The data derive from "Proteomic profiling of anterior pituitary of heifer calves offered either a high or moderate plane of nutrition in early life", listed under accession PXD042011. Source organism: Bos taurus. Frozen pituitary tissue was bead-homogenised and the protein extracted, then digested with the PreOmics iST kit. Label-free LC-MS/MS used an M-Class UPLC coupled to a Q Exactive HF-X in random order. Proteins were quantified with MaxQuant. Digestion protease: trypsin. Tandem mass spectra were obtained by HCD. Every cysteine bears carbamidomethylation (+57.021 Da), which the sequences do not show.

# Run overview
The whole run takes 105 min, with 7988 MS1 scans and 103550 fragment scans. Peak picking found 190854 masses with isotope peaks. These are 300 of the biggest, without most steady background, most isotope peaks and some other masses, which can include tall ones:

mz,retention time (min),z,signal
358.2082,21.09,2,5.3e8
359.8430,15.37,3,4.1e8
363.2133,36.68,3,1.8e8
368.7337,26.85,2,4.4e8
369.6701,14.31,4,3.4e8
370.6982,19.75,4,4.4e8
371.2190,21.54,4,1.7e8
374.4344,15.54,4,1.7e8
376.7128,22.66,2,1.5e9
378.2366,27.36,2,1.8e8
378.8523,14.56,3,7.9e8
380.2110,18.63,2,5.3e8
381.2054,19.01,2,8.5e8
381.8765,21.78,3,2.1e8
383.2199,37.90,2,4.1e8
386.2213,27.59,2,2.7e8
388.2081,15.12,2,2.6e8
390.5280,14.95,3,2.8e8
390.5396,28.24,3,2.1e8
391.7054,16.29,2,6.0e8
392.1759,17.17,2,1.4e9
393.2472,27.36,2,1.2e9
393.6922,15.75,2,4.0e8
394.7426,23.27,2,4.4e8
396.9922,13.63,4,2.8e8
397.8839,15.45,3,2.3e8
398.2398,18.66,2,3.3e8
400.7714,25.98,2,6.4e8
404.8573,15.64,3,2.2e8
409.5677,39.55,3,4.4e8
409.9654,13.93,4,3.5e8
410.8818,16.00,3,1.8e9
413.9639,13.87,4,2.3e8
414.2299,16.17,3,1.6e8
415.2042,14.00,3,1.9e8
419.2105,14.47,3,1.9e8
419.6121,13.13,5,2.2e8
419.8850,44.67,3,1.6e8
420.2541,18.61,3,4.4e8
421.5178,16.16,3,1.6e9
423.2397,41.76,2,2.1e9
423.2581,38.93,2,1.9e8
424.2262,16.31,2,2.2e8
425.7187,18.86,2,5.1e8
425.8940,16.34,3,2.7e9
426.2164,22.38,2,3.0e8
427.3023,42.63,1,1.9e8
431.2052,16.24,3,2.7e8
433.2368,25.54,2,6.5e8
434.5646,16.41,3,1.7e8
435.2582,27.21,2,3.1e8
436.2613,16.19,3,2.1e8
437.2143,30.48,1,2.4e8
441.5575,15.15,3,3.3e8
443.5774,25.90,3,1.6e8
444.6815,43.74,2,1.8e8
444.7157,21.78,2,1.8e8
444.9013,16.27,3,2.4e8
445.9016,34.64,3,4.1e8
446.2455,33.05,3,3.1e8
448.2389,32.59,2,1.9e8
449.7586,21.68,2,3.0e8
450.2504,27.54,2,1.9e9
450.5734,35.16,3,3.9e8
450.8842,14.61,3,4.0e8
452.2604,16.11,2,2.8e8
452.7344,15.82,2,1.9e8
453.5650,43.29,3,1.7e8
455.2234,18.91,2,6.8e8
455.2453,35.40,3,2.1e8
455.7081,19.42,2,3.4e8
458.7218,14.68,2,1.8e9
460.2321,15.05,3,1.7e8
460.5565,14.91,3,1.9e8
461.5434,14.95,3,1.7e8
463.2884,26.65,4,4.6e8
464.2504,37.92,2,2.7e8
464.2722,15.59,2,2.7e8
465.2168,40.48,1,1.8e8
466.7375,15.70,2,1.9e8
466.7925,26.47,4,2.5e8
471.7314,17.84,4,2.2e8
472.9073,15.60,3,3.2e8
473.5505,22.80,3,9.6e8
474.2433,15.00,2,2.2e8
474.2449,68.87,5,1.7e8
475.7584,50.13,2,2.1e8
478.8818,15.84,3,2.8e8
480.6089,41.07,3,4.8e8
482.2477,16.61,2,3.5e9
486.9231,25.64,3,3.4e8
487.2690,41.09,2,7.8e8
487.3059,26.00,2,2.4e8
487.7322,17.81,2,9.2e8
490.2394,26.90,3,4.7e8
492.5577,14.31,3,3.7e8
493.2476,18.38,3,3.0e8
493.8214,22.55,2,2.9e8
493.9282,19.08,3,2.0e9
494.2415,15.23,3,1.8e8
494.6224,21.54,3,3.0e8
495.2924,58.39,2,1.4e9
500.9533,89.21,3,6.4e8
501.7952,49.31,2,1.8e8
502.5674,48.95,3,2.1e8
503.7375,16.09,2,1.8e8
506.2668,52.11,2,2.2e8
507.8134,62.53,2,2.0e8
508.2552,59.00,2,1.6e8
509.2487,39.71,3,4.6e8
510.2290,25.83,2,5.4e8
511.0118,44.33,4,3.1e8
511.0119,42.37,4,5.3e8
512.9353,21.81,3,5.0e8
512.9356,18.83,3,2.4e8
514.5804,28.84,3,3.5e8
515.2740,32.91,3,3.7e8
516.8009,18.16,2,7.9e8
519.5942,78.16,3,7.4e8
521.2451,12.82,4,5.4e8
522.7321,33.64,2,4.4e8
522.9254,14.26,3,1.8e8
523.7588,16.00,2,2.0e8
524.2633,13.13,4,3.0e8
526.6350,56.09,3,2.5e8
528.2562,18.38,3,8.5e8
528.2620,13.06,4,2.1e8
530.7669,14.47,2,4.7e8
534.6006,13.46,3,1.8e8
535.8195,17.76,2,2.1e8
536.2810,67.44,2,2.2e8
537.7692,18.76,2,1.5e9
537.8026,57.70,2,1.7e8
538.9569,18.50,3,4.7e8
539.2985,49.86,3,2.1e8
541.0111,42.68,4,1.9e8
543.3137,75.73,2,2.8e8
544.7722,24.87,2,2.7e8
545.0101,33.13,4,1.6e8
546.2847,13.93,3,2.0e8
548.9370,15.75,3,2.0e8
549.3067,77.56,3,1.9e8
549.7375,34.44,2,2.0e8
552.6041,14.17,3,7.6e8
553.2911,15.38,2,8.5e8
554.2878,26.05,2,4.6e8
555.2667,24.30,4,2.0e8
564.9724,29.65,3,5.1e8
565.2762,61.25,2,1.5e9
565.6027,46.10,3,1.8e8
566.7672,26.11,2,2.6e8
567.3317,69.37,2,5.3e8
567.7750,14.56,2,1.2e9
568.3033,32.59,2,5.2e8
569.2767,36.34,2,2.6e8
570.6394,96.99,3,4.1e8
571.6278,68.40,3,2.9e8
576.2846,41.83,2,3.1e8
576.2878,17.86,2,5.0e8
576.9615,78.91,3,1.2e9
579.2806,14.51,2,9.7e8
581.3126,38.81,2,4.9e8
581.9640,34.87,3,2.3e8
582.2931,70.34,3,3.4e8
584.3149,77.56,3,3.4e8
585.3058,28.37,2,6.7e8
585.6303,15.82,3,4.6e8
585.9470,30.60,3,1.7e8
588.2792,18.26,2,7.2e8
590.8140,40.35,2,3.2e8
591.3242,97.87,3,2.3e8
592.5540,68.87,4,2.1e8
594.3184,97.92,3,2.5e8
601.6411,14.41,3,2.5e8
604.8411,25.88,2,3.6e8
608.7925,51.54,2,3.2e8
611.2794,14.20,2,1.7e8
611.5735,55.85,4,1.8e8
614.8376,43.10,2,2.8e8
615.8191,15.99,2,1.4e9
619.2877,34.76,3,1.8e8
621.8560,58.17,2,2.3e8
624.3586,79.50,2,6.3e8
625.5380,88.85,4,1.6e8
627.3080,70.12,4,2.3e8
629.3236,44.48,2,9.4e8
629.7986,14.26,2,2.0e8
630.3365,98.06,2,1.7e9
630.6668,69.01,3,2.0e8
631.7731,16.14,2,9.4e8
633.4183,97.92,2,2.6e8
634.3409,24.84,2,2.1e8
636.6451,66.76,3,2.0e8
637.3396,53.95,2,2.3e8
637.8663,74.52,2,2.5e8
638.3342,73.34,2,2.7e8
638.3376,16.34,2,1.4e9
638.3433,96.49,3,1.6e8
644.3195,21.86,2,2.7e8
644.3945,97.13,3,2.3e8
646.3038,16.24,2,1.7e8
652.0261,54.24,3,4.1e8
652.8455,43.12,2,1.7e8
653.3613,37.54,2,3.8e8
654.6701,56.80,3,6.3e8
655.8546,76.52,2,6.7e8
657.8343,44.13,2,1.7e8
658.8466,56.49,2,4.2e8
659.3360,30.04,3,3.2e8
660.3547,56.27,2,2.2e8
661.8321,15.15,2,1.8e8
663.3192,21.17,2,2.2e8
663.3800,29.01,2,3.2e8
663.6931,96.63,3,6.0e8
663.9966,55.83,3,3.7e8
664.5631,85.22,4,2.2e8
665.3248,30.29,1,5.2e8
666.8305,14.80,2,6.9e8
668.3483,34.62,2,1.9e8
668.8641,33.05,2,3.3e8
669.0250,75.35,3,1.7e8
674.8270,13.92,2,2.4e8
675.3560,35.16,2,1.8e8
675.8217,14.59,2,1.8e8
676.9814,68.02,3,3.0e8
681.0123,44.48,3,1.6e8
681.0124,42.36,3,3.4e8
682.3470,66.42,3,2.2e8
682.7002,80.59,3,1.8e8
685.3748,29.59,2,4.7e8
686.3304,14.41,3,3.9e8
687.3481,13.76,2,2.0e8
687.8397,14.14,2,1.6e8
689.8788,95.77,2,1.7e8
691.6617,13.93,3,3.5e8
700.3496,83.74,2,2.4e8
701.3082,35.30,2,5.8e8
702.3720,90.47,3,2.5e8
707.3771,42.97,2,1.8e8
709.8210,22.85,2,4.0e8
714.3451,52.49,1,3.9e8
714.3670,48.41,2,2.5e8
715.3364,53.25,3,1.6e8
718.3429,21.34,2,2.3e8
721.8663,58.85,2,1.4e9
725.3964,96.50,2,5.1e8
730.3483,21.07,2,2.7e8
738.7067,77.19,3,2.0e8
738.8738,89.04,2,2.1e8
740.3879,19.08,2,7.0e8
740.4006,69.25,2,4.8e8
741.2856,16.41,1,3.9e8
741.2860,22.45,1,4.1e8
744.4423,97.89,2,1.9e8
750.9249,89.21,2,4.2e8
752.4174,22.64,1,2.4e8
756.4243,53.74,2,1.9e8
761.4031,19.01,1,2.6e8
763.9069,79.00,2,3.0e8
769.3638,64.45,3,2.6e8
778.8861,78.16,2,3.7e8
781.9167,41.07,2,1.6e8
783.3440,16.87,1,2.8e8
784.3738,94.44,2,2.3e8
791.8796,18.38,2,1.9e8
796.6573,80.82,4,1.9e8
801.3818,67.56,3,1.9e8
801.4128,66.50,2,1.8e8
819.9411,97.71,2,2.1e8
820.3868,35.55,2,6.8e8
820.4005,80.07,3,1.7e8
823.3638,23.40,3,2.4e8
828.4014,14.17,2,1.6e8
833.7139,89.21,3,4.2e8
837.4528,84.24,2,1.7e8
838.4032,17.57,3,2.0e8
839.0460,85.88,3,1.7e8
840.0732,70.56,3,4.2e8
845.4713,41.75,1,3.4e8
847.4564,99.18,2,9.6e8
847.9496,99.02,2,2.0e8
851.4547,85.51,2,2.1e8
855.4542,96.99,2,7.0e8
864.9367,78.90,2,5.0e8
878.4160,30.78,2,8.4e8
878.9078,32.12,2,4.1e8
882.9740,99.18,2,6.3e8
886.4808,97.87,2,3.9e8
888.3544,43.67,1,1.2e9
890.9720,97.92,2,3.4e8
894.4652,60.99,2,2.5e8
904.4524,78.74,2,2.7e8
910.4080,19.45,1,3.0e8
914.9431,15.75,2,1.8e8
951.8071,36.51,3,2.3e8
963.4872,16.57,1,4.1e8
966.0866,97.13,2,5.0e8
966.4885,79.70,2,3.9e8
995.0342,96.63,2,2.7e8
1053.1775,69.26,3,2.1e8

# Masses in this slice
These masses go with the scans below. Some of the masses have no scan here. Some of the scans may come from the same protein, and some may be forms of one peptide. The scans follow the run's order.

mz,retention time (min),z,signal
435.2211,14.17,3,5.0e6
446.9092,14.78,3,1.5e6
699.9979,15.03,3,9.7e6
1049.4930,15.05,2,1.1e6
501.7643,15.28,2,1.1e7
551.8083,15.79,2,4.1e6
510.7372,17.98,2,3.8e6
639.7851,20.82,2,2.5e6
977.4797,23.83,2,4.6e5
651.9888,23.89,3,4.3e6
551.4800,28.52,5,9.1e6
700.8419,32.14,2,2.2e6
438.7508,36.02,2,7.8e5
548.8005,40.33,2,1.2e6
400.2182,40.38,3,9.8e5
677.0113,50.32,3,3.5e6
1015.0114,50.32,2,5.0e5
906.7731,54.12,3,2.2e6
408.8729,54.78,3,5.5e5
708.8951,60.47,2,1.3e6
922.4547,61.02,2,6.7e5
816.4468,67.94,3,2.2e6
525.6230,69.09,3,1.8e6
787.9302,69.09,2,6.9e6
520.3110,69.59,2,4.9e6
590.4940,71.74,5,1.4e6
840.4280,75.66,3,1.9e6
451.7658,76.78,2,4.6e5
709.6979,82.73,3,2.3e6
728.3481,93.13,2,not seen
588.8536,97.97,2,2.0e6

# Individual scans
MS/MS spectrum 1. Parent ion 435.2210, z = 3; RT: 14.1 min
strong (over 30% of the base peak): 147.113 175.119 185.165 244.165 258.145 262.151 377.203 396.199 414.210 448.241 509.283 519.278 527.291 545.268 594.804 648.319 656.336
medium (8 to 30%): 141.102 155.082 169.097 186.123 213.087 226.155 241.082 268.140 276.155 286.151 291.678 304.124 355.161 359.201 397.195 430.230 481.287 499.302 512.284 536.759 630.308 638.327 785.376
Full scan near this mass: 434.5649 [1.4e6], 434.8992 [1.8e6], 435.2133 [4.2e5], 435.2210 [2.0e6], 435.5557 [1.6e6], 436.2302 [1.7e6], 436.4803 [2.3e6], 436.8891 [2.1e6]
Marked peaks:
147.113 → y_1
276.155 → y_2
377.203 → y_3
448.241 → y_4
519.278 → y_5
648.319 → y_6
286.151 → b_2
414.210 → b_3
527.291 → b_4
656.336 → b_5
785.376 → b_6
258.145 → y_2-H2O
430.230 → y_4-H2O
630.308 → y_6-H2O
268.140 → b_2-H2O
396.199 → b_3-H2O
509.283 → b_4-H2O
638.327 → b_5-H2O
499.302 → a_4
Interpretation: ERQLEEAATEK
Assignment confidence: high
Protein: Nuclear mitotic apparatus protein 1 (NUMA1, A0ABI0P0E9)

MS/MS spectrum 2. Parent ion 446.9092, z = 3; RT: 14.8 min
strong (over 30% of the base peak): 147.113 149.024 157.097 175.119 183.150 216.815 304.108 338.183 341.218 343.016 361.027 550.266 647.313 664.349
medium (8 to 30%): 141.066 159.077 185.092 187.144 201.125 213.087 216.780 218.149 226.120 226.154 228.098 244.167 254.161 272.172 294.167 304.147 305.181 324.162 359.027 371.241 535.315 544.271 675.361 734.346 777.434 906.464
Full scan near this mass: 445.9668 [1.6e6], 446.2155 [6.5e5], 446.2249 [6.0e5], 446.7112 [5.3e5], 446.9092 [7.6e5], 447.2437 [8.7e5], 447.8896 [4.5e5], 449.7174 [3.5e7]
Marked peaks:
147.113 → y_1
218.149 → y_2
305.181 → y_3
675.361 → y_6
338.183 → y_6++
294.167 → b_2
535.315 → b_4
664.349 → b_5
777.434 → b_6
906.464 → b_7
201.125 → y_2-NH3
544.271 → y_5-H2O
324.162 → b_5-NH3++
Interpretation: HRIQELEQSAK
Assignment confidence: high
Protein: BCL2 interacting protein 1 (BNIP1, A0ABI0NZA1)

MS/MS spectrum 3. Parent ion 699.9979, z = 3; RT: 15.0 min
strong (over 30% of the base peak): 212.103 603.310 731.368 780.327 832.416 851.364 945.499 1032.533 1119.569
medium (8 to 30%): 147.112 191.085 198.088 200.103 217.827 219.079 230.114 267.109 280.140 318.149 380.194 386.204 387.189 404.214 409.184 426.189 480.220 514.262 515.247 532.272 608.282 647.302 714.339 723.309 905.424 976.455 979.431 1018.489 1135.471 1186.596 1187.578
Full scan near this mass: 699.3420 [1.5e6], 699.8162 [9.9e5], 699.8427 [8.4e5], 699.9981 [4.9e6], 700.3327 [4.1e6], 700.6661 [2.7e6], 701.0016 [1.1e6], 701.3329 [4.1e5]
Marked peaks:
147.112 → y_1
404.214 → y_3
532.272 → y_4
603.310 → y_5
731.368 → y_6
832.416 → y_7
945.499 → y_8
1032.533 → y_9
1119.569 → y_10
280.140 → b_3
409.184 → b_4
480.220 → b_5
608.282 → b_6
723.309 → b_7
780.327 → b_8
851.364 → b_9
426.189 → b_9++
979.431 → b_10
386.204 → y_3-H2O
387.189 → y_3-NH3
514.262 → y_4-H2O
515.247 → y_4-NH3
714.339 → y_6-NH3
1135.471 → b_12-H2O
200.103 → internal-AQ
212.103 → internal-TQ-H2O
230.114 → internal-TQ
267.109 → internal-HE
Interpretation: AAHEAQDGAQSSLTQAQQEK
Assignment confidence: high
Protein: Nuclear mitotic apparatus protein 1 (NUMA1, A0ABI0P0E9)

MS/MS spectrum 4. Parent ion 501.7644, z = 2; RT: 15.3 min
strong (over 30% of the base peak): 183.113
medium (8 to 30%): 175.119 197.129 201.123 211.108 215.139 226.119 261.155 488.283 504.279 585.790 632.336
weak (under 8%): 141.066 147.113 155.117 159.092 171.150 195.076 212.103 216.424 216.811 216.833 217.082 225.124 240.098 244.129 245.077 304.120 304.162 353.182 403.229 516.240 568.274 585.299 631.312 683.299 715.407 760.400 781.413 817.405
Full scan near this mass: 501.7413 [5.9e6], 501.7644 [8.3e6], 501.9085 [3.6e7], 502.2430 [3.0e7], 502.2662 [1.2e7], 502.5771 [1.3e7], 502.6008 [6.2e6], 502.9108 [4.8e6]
Marked peaks:
175.119 → y_1
304.162 → y_2
403.229 → y_3
504.279 → y_4
632.336 → y_5
760.400 → y_6
244.129 → y_4-NH3++
225.124 → b_2-H2O
353.182 → b_3-H2O
215.139 → a_2
Interpretation: ELQQTVER
Assignment confidence: high
Protein: Nuclear mitotic apparatus protein 1 (NUMA1, A0ABI0P0E9)

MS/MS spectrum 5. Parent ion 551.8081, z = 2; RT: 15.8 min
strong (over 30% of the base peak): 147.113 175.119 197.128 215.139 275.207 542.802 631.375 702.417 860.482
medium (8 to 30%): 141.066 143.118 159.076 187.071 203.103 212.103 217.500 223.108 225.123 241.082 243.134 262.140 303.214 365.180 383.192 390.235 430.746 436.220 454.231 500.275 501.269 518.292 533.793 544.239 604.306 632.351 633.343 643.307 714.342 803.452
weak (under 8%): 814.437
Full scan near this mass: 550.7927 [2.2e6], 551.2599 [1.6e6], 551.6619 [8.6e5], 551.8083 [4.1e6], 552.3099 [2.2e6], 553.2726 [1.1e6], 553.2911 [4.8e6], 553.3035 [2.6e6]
Marked peaks:
147.113 → y_1
275.207 → y_2
390.235 → y_3
518.292 → y_4
631.375 → y_5
702.417 → y_6
803.452 → y_7
860.482 → y_8
430.746 → y_8++
243.134 → b_2
500.275 → y_4-H2O
501.269 → y_4-NH3
225.123 → b_2-H2O
383.192 → b_4-H2O
454.231 → b_5-H2O
215.139 → a_2
542.802 → parent-H2O++
141.066 → internal-GT-H2O
159.076 → internal-GT
Interpretation: ELGTALQDKK
Assignment confidence: high
Protein: Nuclear mitotic apparatus protein 1 (NUMA1, A0ABI0P0E9)

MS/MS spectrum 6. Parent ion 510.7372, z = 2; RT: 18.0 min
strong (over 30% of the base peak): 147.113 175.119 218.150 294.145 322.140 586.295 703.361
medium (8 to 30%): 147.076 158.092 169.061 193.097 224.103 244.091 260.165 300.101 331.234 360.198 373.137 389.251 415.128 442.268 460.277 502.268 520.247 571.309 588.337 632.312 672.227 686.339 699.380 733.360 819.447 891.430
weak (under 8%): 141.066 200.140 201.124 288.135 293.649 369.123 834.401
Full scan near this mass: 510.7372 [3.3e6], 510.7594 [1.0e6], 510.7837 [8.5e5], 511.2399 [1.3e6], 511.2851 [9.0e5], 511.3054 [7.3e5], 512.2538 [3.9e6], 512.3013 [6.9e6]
Marked peaks:
147.113 → y_1
218.150 → y_2
331.234 → y_3
460.277 → y_4
588.337 → y_5
703.361 → y_6
834.401 → y_7
891.430 → y_8
200.140 → y_2-H2O
201.124 → y_2-NH3
442.268 → y_4-H2O
571.309 → y_5-NH3
686.339 → y_6-NH3
169.061 → b_2-H2O
300.101 → b_3-H2O
415.128 → b_4-H2O
672.227 → b_6-H2O
373.137 → internal-DQE
Interpretation: EGMDQELAK
Assignment confidence: high
Protein: Nuclear mitotic apparatus protein 1 (NUMA1, A0ABI0P0E9)

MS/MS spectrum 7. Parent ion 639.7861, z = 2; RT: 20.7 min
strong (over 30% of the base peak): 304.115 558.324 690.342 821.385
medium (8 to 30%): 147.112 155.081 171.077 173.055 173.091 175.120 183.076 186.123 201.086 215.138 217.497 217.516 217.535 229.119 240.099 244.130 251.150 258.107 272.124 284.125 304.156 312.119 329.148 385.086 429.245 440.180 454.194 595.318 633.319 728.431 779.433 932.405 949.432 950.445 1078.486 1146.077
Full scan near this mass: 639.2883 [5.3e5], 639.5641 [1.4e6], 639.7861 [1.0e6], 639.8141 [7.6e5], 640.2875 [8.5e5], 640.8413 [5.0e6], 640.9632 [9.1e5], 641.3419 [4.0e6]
Marked peaks:
175.120 → y_1
304.156 → y_2
633.319 → y_5
690.342 → y_6
821.385 → y_7
949.432 → y_8
1078.486 → y_9
201.086 → b_2
932.405 → y_8-NH3
183.076 → b_2-H2O
312.119 → b_3-H2O
440.180 → b_4-H2O
173.091 → a_2
329.148 → internal-AEQ
Interpretation: EAEQMGSELER
Assignment confidence: high
Protein: Nuclear mitotic apparatus protein 1 (NUMA1, A0ABI0P0E9)

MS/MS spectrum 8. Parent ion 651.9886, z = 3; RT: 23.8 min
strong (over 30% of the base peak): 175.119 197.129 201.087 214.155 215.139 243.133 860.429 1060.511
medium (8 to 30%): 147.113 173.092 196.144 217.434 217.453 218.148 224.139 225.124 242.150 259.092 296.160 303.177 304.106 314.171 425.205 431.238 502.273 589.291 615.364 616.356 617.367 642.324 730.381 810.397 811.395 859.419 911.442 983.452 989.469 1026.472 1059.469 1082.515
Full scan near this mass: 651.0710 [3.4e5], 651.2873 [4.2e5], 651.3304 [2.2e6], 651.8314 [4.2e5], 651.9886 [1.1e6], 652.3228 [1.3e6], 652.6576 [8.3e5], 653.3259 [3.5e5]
Marked peaks:
147.113 → y_1
589.291 → y_5
983.452 → y_8
1082.515 → y_9
243.133 → b_2
314.171 → b_3
225.124 → b_2-H2O
296.160 → b_3-H2O
425.205 → b_4-H2O
215.139 → a_2
Interpretation: LEAETQSLVEQHEQGQK
Assignment confidence: fairly high
Protein: Nuclear mitotic apparatus protein 1 (NUMA1, A0ABI0P0E9)

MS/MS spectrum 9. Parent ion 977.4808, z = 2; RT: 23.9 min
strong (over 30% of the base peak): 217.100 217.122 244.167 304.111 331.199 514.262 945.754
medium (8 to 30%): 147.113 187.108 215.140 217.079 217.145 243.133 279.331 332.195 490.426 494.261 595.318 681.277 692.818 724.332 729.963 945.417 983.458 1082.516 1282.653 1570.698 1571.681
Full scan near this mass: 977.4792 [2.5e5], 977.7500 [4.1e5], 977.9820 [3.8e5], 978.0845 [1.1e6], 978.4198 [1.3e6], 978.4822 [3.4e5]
The same neutral mass as scan 8, at another charge and at about the same time. Recurring here: that scan's b_2, y_1, y_8 and y_9.
Marked peaks:
147.113 → y_1
332.195 → y_3
983.458 → y_8
1082.516 → y_9
1282.653 → y_11
243.133 → b_2
215.140 → a_2
Interpretation: LEAETQSLVEQHEQGQK
Assignment confidence: fairly high
Protein: Nuclear mitotic apparatus protein 1 (NUMA1, A0ABI0P0E9)

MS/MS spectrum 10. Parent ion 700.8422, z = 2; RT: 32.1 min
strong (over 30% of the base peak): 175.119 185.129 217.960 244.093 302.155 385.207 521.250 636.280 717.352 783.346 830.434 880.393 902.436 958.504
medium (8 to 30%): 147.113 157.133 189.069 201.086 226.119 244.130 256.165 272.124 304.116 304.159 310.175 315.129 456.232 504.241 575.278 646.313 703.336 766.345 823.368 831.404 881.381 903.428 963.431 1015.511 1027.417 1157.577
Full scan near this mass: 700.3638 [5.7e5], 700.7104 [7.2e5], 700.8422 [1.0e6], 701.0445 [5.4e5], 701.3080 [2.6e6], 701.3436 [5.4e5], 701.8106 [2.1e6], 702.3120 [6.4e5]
Marked peaks:
175.119 → y_1
304.159 → y_2
504.241 → y_4
575.278 → y_5
646.313 → y_6
717.352 → y_7
830.434 → y_8
958.504 → y_9
1157.577 → y_11
244.093 → b_2
315.129 → b_3
272.124 → internal-AAE
Interpretation: DQAQQLAAAAEER
Assignment confidence: high
Protein: Nuclear mitotic apparatus protein 1 (NUMA1, A0ABI0P0E9)
Likely also present: IAAEIAQAEEQAR, charge 2, m/z 700.36; its peaks: b_2 185.129, b_3 256.165, b_4 385.207, y_6 703.336, y_8 902.436, y_9 1015.511

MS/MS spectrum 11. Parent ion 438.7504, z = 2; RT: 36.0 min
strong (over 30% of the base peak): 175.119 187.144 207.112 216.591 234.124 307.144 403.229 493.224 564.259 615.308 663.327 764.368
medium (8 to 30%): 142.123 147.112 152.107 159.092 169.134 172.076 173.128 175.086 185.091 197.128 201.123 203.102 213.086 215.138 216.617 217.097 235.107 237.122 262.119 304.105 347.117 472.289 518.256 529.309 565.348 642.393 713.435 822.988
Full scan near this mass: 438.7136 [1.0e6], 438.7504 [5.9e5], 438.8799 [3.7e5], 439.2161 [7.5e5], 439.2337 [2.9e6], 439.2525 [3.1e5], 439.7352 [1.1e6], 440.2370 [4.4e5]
Marked peaks:
175.119 → y_1
472.289 → y_4
529.309 → y_5
642.393 → y_6
713.435 → y_7
235.107 → b_2
217.097 → b_2-H2O
207.112 → a_2
Interpretation: YALGPSLR
Assignment confidence: high
Protein: Inositol 1,4,5-trisphosphate-gated calcium channel ITPR3 (ITPR3, Q8WN95)

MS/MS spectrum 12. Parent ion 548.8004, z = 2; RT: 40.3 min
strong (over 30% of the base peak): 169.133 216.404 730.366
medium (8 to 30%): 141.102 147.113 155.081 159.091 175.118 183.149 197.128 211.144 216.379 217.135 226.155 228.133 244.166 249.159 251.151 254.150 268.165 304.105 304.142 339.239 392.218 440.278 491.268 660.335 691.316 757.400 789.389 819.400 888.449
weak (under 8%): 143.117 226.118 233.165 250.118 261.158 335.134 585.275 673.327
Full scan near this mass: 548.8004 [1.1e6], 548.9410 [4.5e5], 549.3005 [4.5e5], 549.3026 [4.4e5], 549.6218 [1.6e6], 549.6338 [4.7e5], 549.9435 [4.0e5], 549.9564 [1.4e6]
Marked peaks:
175.118 → y_1
730.366 → y_7
268.165 → b_3
143.117 → a_2
226.118 → internal-PAG
254.150 → internal-GPV
Interpretation: LGPVPAGLCGR
Assignment confidence: fairly high
Protein: Tripartite motif containing 4 (TRIM4, A0A3Q1LVT3)

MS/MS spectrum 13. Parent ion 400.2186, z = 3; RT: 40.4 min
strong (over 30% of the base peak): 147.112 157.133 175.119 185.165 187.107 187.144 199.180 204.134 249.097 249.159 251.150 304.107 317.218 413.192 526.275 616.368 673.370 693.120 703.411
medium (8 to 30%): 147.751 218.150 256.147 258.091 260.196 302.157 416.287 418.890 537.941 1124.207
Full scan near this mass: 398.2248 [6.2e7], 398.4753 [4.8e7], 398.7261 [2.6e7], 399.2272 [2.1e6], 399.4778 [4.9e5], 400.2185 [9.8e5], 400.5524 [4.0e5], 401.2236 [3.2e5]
Marked peaks:
147.112 → y_1
204.134 → y_2
317.218 → y_3
416.287 → y_4
673.370 → y_6
413.192 → b_3
526.275 → b_4
187.107 → y_2-NH3
Interpretation: FQHLPCVLGK
Assignment confidence: high
Protein: Tripartite motif containing 4 (TRIM4, A0A3Q1LVT3)

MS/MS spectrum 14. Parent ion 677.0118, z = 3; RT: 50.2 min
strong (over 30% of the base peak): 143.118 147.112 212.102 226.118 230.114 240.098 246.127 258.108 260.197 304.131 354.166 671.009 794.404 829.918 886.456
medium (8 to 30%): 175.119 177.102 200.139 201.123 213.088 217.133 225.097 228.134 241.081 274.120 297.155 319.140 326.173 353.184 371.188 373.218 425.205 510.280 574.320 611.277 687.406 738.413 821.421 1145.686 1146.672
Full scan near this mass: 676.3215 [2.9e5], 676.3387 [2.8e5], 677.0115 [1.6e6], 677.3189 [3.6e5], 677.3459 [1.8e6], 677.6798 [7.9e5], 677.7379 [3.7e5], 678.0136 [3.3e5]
Marked peaks:
147.112 → y_1
260.197 → y_2
574.320 → y_5
687.406 → y_6
794.404 → y_14++
829.918 → y_15++
886.456 → y_16++
258.108 → b_2
371.188 → b_3
821.421 → y_15-NH3++
240.098 → b_2-H2O
241.081 → b_2-NH3
353.184 → b_3-H2O
354.166 → b_3-NH3
425.205 → b_4-NH3
230.114 → a_2
671.009 → parent-H2O+++
Interpretation: QELASQAERAEELGQELK
Assignment confidence: fairly high
Protein: Nuclear mitotic apparatus protein 1 (NUMA1, A0ABI0P0E9)

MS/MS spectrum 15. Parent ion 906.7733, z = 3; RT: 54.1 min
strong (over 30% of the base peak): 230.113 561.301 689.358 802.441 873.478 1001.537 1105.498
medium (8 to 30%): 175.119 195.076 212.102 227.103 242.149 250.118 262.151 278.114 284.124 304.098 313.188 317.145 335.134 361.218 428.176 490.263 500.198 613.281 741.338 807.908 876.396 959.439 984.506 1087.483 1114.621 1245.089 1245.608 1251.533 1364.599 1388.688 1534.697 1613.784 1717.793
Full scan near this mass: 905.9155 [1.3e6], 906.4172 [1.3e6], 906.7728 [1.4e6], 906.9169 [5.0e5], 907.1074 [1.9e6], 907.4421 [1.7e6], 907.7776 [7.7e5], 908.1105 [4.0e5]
Marked peaks:
175.119 → y_1
262.151 → y_2
361.218 → y_3
490.263 → y_4
561.301 → y_5
689.358 → y_6
802.441 → y_7
873.478 → y_8
1001.537 → y_9
1114.621 → y_10
230.113 → b_2
317.145 → b_3
1105.498 → b_10
984.506 → y_9-NH3
212.102 → b_2-H2O
428.176 → b_4-H2O
500.198 → b_5-NH3
959.439 → b_9-NH3
1087.483 → b_10-H2O
227.103 → internal-EP
242.149 → internal-LQ
284.124 → internal-PEG
313.188 → internal-LQA
613.281 → internal-PEGSEL
Interpretation: TQSEATEKTEPEGSELQALQAEVSR
Assignment confidence: high
Protein: Nuclear mitotic apparatus protein 1 (NUMA1, A0ABI0P0E9)

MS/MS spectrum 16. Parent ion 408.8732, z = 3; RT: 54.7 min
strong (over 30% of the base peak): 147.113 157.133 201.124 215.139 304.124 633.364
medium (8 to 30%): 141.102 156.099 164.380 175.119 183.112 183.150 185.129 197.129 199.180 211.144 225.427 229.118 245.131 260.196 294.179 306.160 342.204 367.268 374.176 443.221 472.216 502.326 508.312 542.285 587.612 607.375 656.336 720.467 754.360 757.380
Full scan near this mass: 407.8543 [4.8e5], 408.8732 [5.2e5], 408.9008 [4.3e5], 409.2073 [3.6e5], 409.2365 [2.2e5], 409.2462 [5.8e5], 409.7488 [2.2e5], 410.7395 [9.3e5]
Marked peaks:
175.119 → y_1
306.160 → y_2
443.221 → y_3
542.285 → y_4
754.360 → y_6
229.118 → b_2
201.124 → a_2
Interpretation: DLELPDVHMR
Assignment confidence: high
Protein: Polyhomeotic homolog 2 (PHC2, E1BFG7)

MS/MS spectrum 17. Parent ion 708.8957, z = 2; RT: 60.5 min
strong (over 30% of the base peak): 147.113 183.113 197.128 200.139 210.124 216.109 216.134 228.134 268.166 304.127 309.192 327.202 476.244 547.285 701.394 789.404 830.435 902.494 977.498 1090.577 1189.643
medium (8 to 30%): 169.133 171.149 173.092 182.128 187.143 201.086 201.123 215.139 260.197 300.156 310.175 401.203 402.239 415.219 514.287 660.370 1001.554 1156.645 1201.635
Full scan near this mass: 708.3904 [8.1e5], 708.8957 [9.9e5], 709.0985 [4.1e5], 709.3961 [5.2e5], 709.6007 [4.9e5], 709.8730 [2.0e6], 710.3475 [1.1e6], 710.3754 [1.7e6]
Marked peaks:
701.394 → y_7
830.435 → y_8
977.498 → y_9
1090.577 → y_10
1189.643 → y_11
228.134 → b_2
327.202 → b_3
210.124 → b_2-H2O
309.192 → b_3-H2O
310.175 → b_3-NH3
200.139 → a_2
Interpretation: QVVIFEPSGATLR
Assignment confidence: fairly high
Protein: Intraflagellar transport protein 140 homolog (IFT140, E1B860)

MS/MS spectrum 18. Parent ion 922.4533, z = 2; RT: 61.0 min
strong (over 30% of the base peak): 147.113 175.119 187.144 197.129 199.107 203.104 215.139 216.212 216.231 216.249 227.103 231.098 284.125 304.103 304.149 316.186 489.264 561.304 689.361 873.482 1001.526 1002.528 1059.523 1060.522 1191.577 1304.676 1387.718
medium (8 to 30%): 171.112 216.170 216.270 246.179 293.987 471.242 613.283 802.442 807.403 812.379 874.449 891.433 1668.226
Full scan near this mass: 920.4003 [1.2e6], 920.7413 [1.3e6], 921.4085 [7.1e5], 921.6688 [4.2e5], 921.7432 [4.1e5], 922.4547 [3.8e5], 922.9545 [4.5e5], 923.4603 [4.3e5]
Compared with scan 15, this peptide measures about 874.41 Da lighter. Recurring here: scan 15's y_1, y_5, y_6, y_7, y_8 and y_9. Shifted by that mass: that scan's b_10 to 231.098 (b_2 here).
Marked peaks:
175.119 → y_1
561.304 → y_5
689.361 → y_6
802.442 → y_7
873.482 → y_8
1001.526 → y_9
1387.718 → y_13
807.403 → y_15++
231.098 → b_2
203.104 → a_2
284.125 → internal-PEG
613.283 → internal-PEGSEL
Interpretation: TEPEGSELQALQAEVSR
Assignment confidence: high
Protein: Nuclear mitotic apparatus protein 1 (NUMA1, A0ABI0P0E9)

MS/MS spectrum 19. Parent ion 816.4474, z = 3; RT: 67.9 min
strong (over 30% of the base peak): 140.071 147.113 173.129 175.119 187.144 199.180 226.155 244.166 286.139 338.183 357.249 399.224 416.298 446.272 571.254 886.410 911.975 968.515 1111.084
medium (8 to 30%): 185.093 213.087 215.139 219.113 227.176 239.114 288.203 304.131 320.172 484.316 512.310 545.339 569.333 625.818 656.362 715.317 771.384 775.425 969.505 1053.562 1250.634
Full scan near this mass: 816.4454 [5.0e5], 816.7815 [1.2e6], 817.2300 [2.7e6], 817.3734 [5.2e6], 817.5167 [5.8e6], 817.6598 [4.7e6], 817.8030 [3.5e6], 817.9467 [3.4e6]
Marked peaks:
175.119 → y_1
775.425 → y_13++
911.975 → y_16++
968.515 → y_17++
1053.562 → y_19++
1111.084 → y_20++
227.176 → b_2
399.224 → b_4
512.310 → b_5
199.180 → a_2
484.316 → a_5
286.139 → internal-IDG
Interpretation: IIDGILGTDEGQQILQRPVPER
Assignment confidence: fairly high
Protein: Nuclear mitotic apparatus protein 1 (NUMA1, A0ABI0P0E9)

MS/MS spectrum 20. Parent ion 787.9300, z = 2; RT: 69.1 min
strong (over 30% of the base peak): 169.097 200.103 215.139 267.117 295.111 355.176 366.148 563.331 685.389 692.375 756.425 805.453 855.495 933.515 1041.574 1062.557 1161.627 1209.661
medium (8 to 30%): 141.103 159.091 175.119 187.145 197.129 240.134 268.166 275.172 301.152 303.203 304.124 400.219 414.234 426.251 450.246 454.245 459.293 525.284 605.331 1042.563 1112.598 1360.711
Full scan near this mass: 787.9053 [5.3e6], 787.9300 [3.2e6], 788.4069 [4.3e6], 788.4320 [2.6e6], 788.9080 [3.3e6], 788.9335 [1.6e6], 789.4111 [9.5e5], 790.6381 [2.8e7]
Marked peaks:
175.119 → y_1
450.246 → y_3
563.331 → y_4
692.375 → y_5
805.453 → y_6
933.515 → y_7
1062.557 → y_8
1161.627 → y_9
1360.711 → y_11
215.139 → b_2
414.234 → b_4
197.129 → b_2-H2O
268.166 → b_3-H2O
187.145 → a_2
301.152 → internal-TAQ
400.219 → internal-TAQV
Interpretation: LTAQVEQLELFQR
Assignment confidence: high
Protein: Nuclear mitotic apparatus protein 1 (NUMA1, A0ABI0P0E9)

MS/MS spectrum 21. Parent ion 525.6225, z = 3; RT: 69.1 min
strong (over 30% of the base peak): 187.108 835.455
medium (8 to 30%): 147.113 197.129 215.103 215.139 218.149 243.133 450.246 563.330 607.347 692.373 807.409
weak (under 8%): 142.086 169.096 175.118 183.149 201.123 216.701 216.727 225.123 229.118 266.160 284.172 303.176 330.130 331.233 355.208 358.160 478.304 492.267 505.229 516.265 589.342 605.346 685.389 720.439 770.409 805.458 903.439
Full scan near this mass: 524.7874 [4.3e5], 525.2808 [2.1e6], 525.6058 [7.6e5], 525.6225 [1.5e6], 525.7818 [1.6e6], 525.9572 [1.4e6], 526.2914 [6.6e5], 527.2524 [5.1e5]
The same neutral mass as scan 20, in a different charge state and at about the same time. The peaks in common include that scan's b_2, y_1, y_3, y_4, y_5 and y_6.
Marked peaks:
175.118 → y_1
303.176 → y_2
450.246 → y_3
563.330 → y_4
692.373 → y_5
805.458 → y_6
215.139 → b_2
770.409 → b_7
197.129 → b_2-H2O
Interpretation: LTAQVEQLELFQR
Assignment confidence: high
Protein: Nuclear mitotic apparatus protein 1 (NUMA1, A0ABI0P0E9)
Likely also present: DVDLEFLAK, charge 2, m/z 525.28; its peaks: y_1 147.113, b_2 215.103, y_2 218.149, b_3 330.130, y_3 331.233, y_4 478.304, y_5 607.347, y_7 835.455

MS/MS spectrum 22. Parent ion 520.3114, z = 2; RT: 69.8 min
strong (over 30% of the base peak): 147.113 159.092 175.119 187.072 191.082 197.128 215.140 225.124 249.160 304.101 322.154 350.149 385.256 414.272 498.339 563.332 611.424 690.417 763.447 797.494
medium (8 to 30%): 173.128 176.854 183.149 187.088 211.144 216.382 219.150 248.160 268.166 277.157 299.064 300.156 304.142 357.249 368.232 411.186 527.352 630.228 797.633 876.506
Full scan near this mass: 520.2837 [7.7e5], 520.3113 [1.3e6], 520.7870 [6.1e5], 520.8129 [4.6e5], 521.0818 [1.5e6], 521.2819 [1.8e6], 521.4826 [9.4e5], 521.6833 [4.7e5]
Marked peaks:
175.119 → y_1
385.256 → y_3
498.339 → y_4
611.424 → y_5
797.494 → y_7
300.156 → b_3
368.232 → y_3-NH3
225.124 → b_2-H2O
411.186 → b_4-H2O
215.140 → a_2
Interpretation: ELGELLPLR
Assignment confidence: high
Protein: Nuclear mitotic apparatus protein 1 (NUMA1, A0ABI0P0E9)

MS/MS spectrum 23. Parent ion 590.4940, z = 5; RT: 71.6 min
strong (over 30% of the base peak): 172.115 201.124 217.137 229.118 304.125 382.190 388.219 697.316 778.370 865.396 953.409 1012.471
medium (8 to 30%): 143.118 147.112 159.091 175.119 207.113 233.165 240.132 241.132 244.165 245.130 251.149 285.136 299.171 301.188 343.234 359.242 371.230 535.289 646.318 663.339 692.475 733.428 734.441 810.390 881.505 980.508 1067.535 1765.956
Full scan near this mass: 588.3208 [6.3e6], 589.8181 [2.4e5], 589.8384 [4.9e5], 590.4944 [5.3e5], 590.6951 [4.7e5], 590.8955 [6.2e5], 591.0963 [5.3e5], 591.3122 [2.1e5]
Marked peaks:
147.112 → y_1
244.165 → y_2
301.188 → y_3
388.219 → y_4
535.289 → y_5
663.339 → y_6
778.370 → y_7
865.396 → y_8
1012.471 → y_9
245.130 → b_2
382.190 → b_3
646.318 → b_16+++
217.137 → a_2
371.230 → internal-KIE
Interpretation: MLHFLTHYADKIESIHFSDQFSGPK
Assignment confidence: fairly high
Protein: PAT complex subunit CCDC47 (CCDC47, Q3ZC50)

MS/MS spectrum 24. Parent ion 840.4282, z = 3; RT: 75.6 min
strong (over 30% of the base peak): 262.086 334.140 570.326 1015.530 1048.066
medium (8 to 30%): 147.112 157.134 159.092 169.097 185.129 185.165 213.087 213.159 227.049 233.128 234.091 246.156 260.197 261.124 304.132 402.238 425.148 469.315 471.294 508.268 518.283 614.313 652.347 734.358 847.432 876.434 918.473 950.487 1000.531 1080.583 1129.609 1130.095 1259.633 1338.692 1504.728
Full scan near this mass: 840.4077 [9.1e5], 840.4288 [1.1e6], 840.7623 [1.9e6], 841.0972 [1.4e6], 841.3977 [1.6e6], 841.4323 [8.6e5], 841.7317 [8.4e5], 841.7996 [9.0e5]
Marked peaks:
147.112 → y_1
260.197 → y_2
518.283 → y_4
734.358 → y_6
847.432 → y_7
918.473 → y_8
1015.530 → y_9
508.268 → y_9++
1048.066 → y_19++
1129.609 → y_20++
262.086 → b_2
425.148 → b_3
1504.728 → b_13
234.091 → a_2
157.134 → internal-AI-CO
169.097 → internal-PA
185.129 → internal-AI
233.128 → internal-YP-CO
261.124 → internal-YP
Interpretation: TCYPLESRPSLSLPAITDEEIK
Assignment confidence: fairly high
Protein: Nuclear mitotic apparatus protein 1 (NUMA1, A0ABI0P0E9)

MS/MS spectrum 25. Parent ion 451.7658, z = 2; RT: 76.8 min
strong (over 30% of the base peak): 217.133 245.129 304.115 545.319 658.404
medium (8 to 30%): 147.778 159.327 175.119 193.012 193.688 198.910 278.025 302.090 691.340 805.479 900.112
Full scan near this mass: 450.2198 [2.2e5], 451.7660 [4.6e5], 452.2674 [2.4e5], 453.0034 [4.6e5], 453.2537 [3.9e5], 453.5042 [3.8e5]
Marked peaks:
175.119 → y_1
545.319 → y_4
658.404 → y_5
805.479 → y_6
245.129 → b_2
217.133 → a_2
Interpretation: PFLWLAR
Assignment confidence: fairly high

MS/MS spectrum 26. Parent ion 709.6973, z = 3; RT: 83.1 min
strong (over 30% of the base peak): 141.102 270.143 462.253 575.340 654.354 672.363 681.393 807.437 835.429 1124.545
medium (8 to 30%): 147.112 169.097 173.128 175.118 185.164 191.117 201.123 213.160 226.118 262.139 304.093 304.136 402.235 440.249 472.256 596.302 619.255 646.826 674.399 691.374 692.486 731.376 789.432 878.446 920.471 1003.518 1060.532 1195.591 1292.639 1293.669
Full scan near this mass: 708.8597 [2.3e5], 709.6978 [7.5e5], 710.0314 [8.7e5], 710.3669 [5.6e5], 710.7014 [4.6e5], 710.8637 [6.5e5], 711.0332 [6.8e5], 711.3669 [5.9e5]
Marked peaks:
147.112 → y_1
262.139 → y_2
462.253 → y_4
575.340 → y_5
674.399 → y_6
789.432 → y_7
920.471 → y_8
1124.545 → y_10
1195.591 → y_11
1292.639 → y_12
646.826 → y_12++
472.256 → b_4
672.363 → b_6
835.429 → b_7
1003.518 → b_9
1060.532 → b_10
654.354 → b_6-H2O
807.437 → a_7
141.102 → internal-PA-CO
169.097 → internal-PA
173.128 → internal-VT-CO
185.164 → internal-VI-CO
201.123 → internal-VT
213.160 → internal-VI
226.118 → internal-PAG
619.255 → internal-PAGFMD
Interpretation: VRTDVTYPAGFMDVISIDK
Assignment confidence: high
Protein: a variant or close relative of Small ribosomal subunit protein eS4 (RPS4, P79103)

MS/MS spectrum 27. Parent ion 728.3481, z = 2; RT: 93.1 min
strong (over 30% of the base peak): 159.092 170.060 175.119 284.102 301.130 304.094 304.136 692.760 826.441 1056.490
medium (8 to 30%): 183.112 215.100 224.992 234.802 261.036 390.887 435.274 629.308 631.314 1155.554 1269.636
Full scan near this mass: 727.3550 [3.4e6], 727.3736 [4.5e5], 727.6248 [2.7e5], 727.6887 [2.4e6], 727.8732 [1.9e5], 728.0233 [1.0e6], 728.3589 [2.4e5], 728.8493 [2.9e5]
Marked peaks:
175.119 → y_1
435.274 → y_3
826.441 → y_6
1056.490 → y_8
1155.554 → y_9
1269.636 → y_10
301.130 → b_2
284.102 → b_2-NH3
159.092 → W immonium
Interpretation: WNVDDVYEFIR
Assignment confidence: high
Protein: Polyhomeotic homolog 2 (PHC2, E1BFG7)

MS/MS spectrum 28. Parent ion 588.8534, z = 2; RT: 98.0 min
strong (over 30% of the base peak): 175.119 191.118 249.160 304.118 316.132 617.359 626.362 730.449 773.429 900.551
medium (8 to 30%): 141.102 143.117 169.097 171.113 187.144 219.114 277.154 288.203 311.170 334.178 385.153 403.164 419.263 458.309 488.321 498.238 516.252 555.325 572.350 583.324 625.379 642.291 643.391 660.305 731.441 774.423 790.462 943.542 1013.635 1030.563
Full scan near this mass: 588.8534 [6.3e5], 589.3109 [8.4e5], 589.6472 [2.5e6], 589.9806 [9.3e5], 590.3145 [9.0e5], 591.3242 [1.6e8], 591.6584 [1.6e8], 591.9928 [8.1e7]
Marked peaks:
175.119 → y_1
488.321 → y_4
617.359 → y_5
730.449 → y_6
900.551 → y_8
1013.635 → y_9
277.154 → b_2
334.178 → b_3
249.160 → a_2
Interpretation: YLGLLEILSR
Assignment confidence: high
Protein: Solute carrier family 12 member 9 (SLC12A9, E1BLP2)

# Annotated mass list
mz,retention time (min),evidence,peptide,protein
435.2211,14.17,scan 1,ERQLEEAATEK,NUMA1
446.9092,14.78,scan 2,HRIQELEQSAK,BNIP1
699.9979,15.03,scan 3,AAHEAQDGAQSSLTQAQQEK,NUMA1
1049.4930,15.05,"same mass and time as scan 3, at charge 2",AAHEAQDGAQSSLTQAQQEK,NUMA1
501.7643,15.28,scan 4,ELQQTVER,NUMA1
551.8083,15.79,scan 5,ELGTALQDKK,NUMA1
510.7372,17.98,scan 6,EGMDQELAK,NUMA1
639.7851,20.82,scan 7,EAEQMGSELER,NUMA1
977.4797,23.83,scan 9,LEAETQSLVEQHEQGQK,NUMA1
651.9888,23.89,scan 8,LEAETQSLVEQHEQGQK,NUMA1
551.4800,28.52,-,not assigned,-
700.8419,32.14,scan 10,DQAQQLAAAAEER,NUMA1
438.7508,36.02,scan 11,YALGPSLR,ITPR3
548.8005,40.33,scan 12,LGPVPAGLCGR,TRIM4
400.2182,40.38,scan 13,FQHLPCVLGK,TRIM4
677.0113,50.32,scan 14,QELASQAERAEELGQELK,NUMA1
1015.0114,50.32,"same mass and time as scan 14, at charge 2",QELASQAERAEELGQELK,NUMA1
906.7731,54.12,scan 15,TQSEATEKTEPEGSELQALQAEVSR,NUMA1
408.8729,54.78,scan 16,DLELPDVHMR,PHC2
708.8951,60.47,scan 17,QVVIFEPSGATLR,IFT140
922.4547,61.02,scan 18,TEPEGSELQALQAEVSR,NUMA1
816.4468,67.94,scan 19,IIDGILGTDEGQQILQRPVPER,NUMA1
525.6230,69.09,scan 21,LTAQVEQLELFQR,NUMA1
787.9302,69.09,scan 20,LTAQVEQLELFQR,NUMA1
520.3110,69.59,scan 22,ELGELLPLR,NUMA1
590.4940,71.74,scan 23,MLHFLTHYADKIESIHFSDQFSGPK,CCDC47
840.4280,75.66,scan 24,TCYPLESRPSLSLPAITDEEIK,NUMA1
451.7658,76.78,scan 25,PFLWLAR,-
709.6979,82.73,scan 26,VRTDVTYPAGFMDVISIDK,a variant or close relative of RPS4
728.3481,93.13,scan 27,WNVDDVYEFIR,PHC2
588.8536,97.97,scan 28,YLGLLEILSR,SLC12A9

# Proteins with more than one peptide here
- Scans 1, 3, 4, 5, 6, 7, 8, 9, 10, 14, 15, 18, 19, 20, 21, 22 and 24: 15 peptides of Nuclear mitotic apparatus protein 1 (NUMA1, A0ABI0P0E9). These scans cover residues 39-60, 364-373, 563-573, 579-591, 625-644, 738-754, 972-982, 1059-1067, 1081-1088, 1106-1130, 1312-1329, 1404-1412, 1532-1544 and 1934-1955 of its 2114 residues.
- Scans 12 and 13: 2 peptides of Tripartite motif containing 4 (TRIM4, A0A3Q1LVT3). These scans cover residues 79-89 and 338-347 of its 475 residues.
- Scans 16 and 27: 2 peptides of Polyhomeotic homolog 2 (PHC2, E1BFG7). These scans cover residues 787-796 and 813-823 of its 877 residues.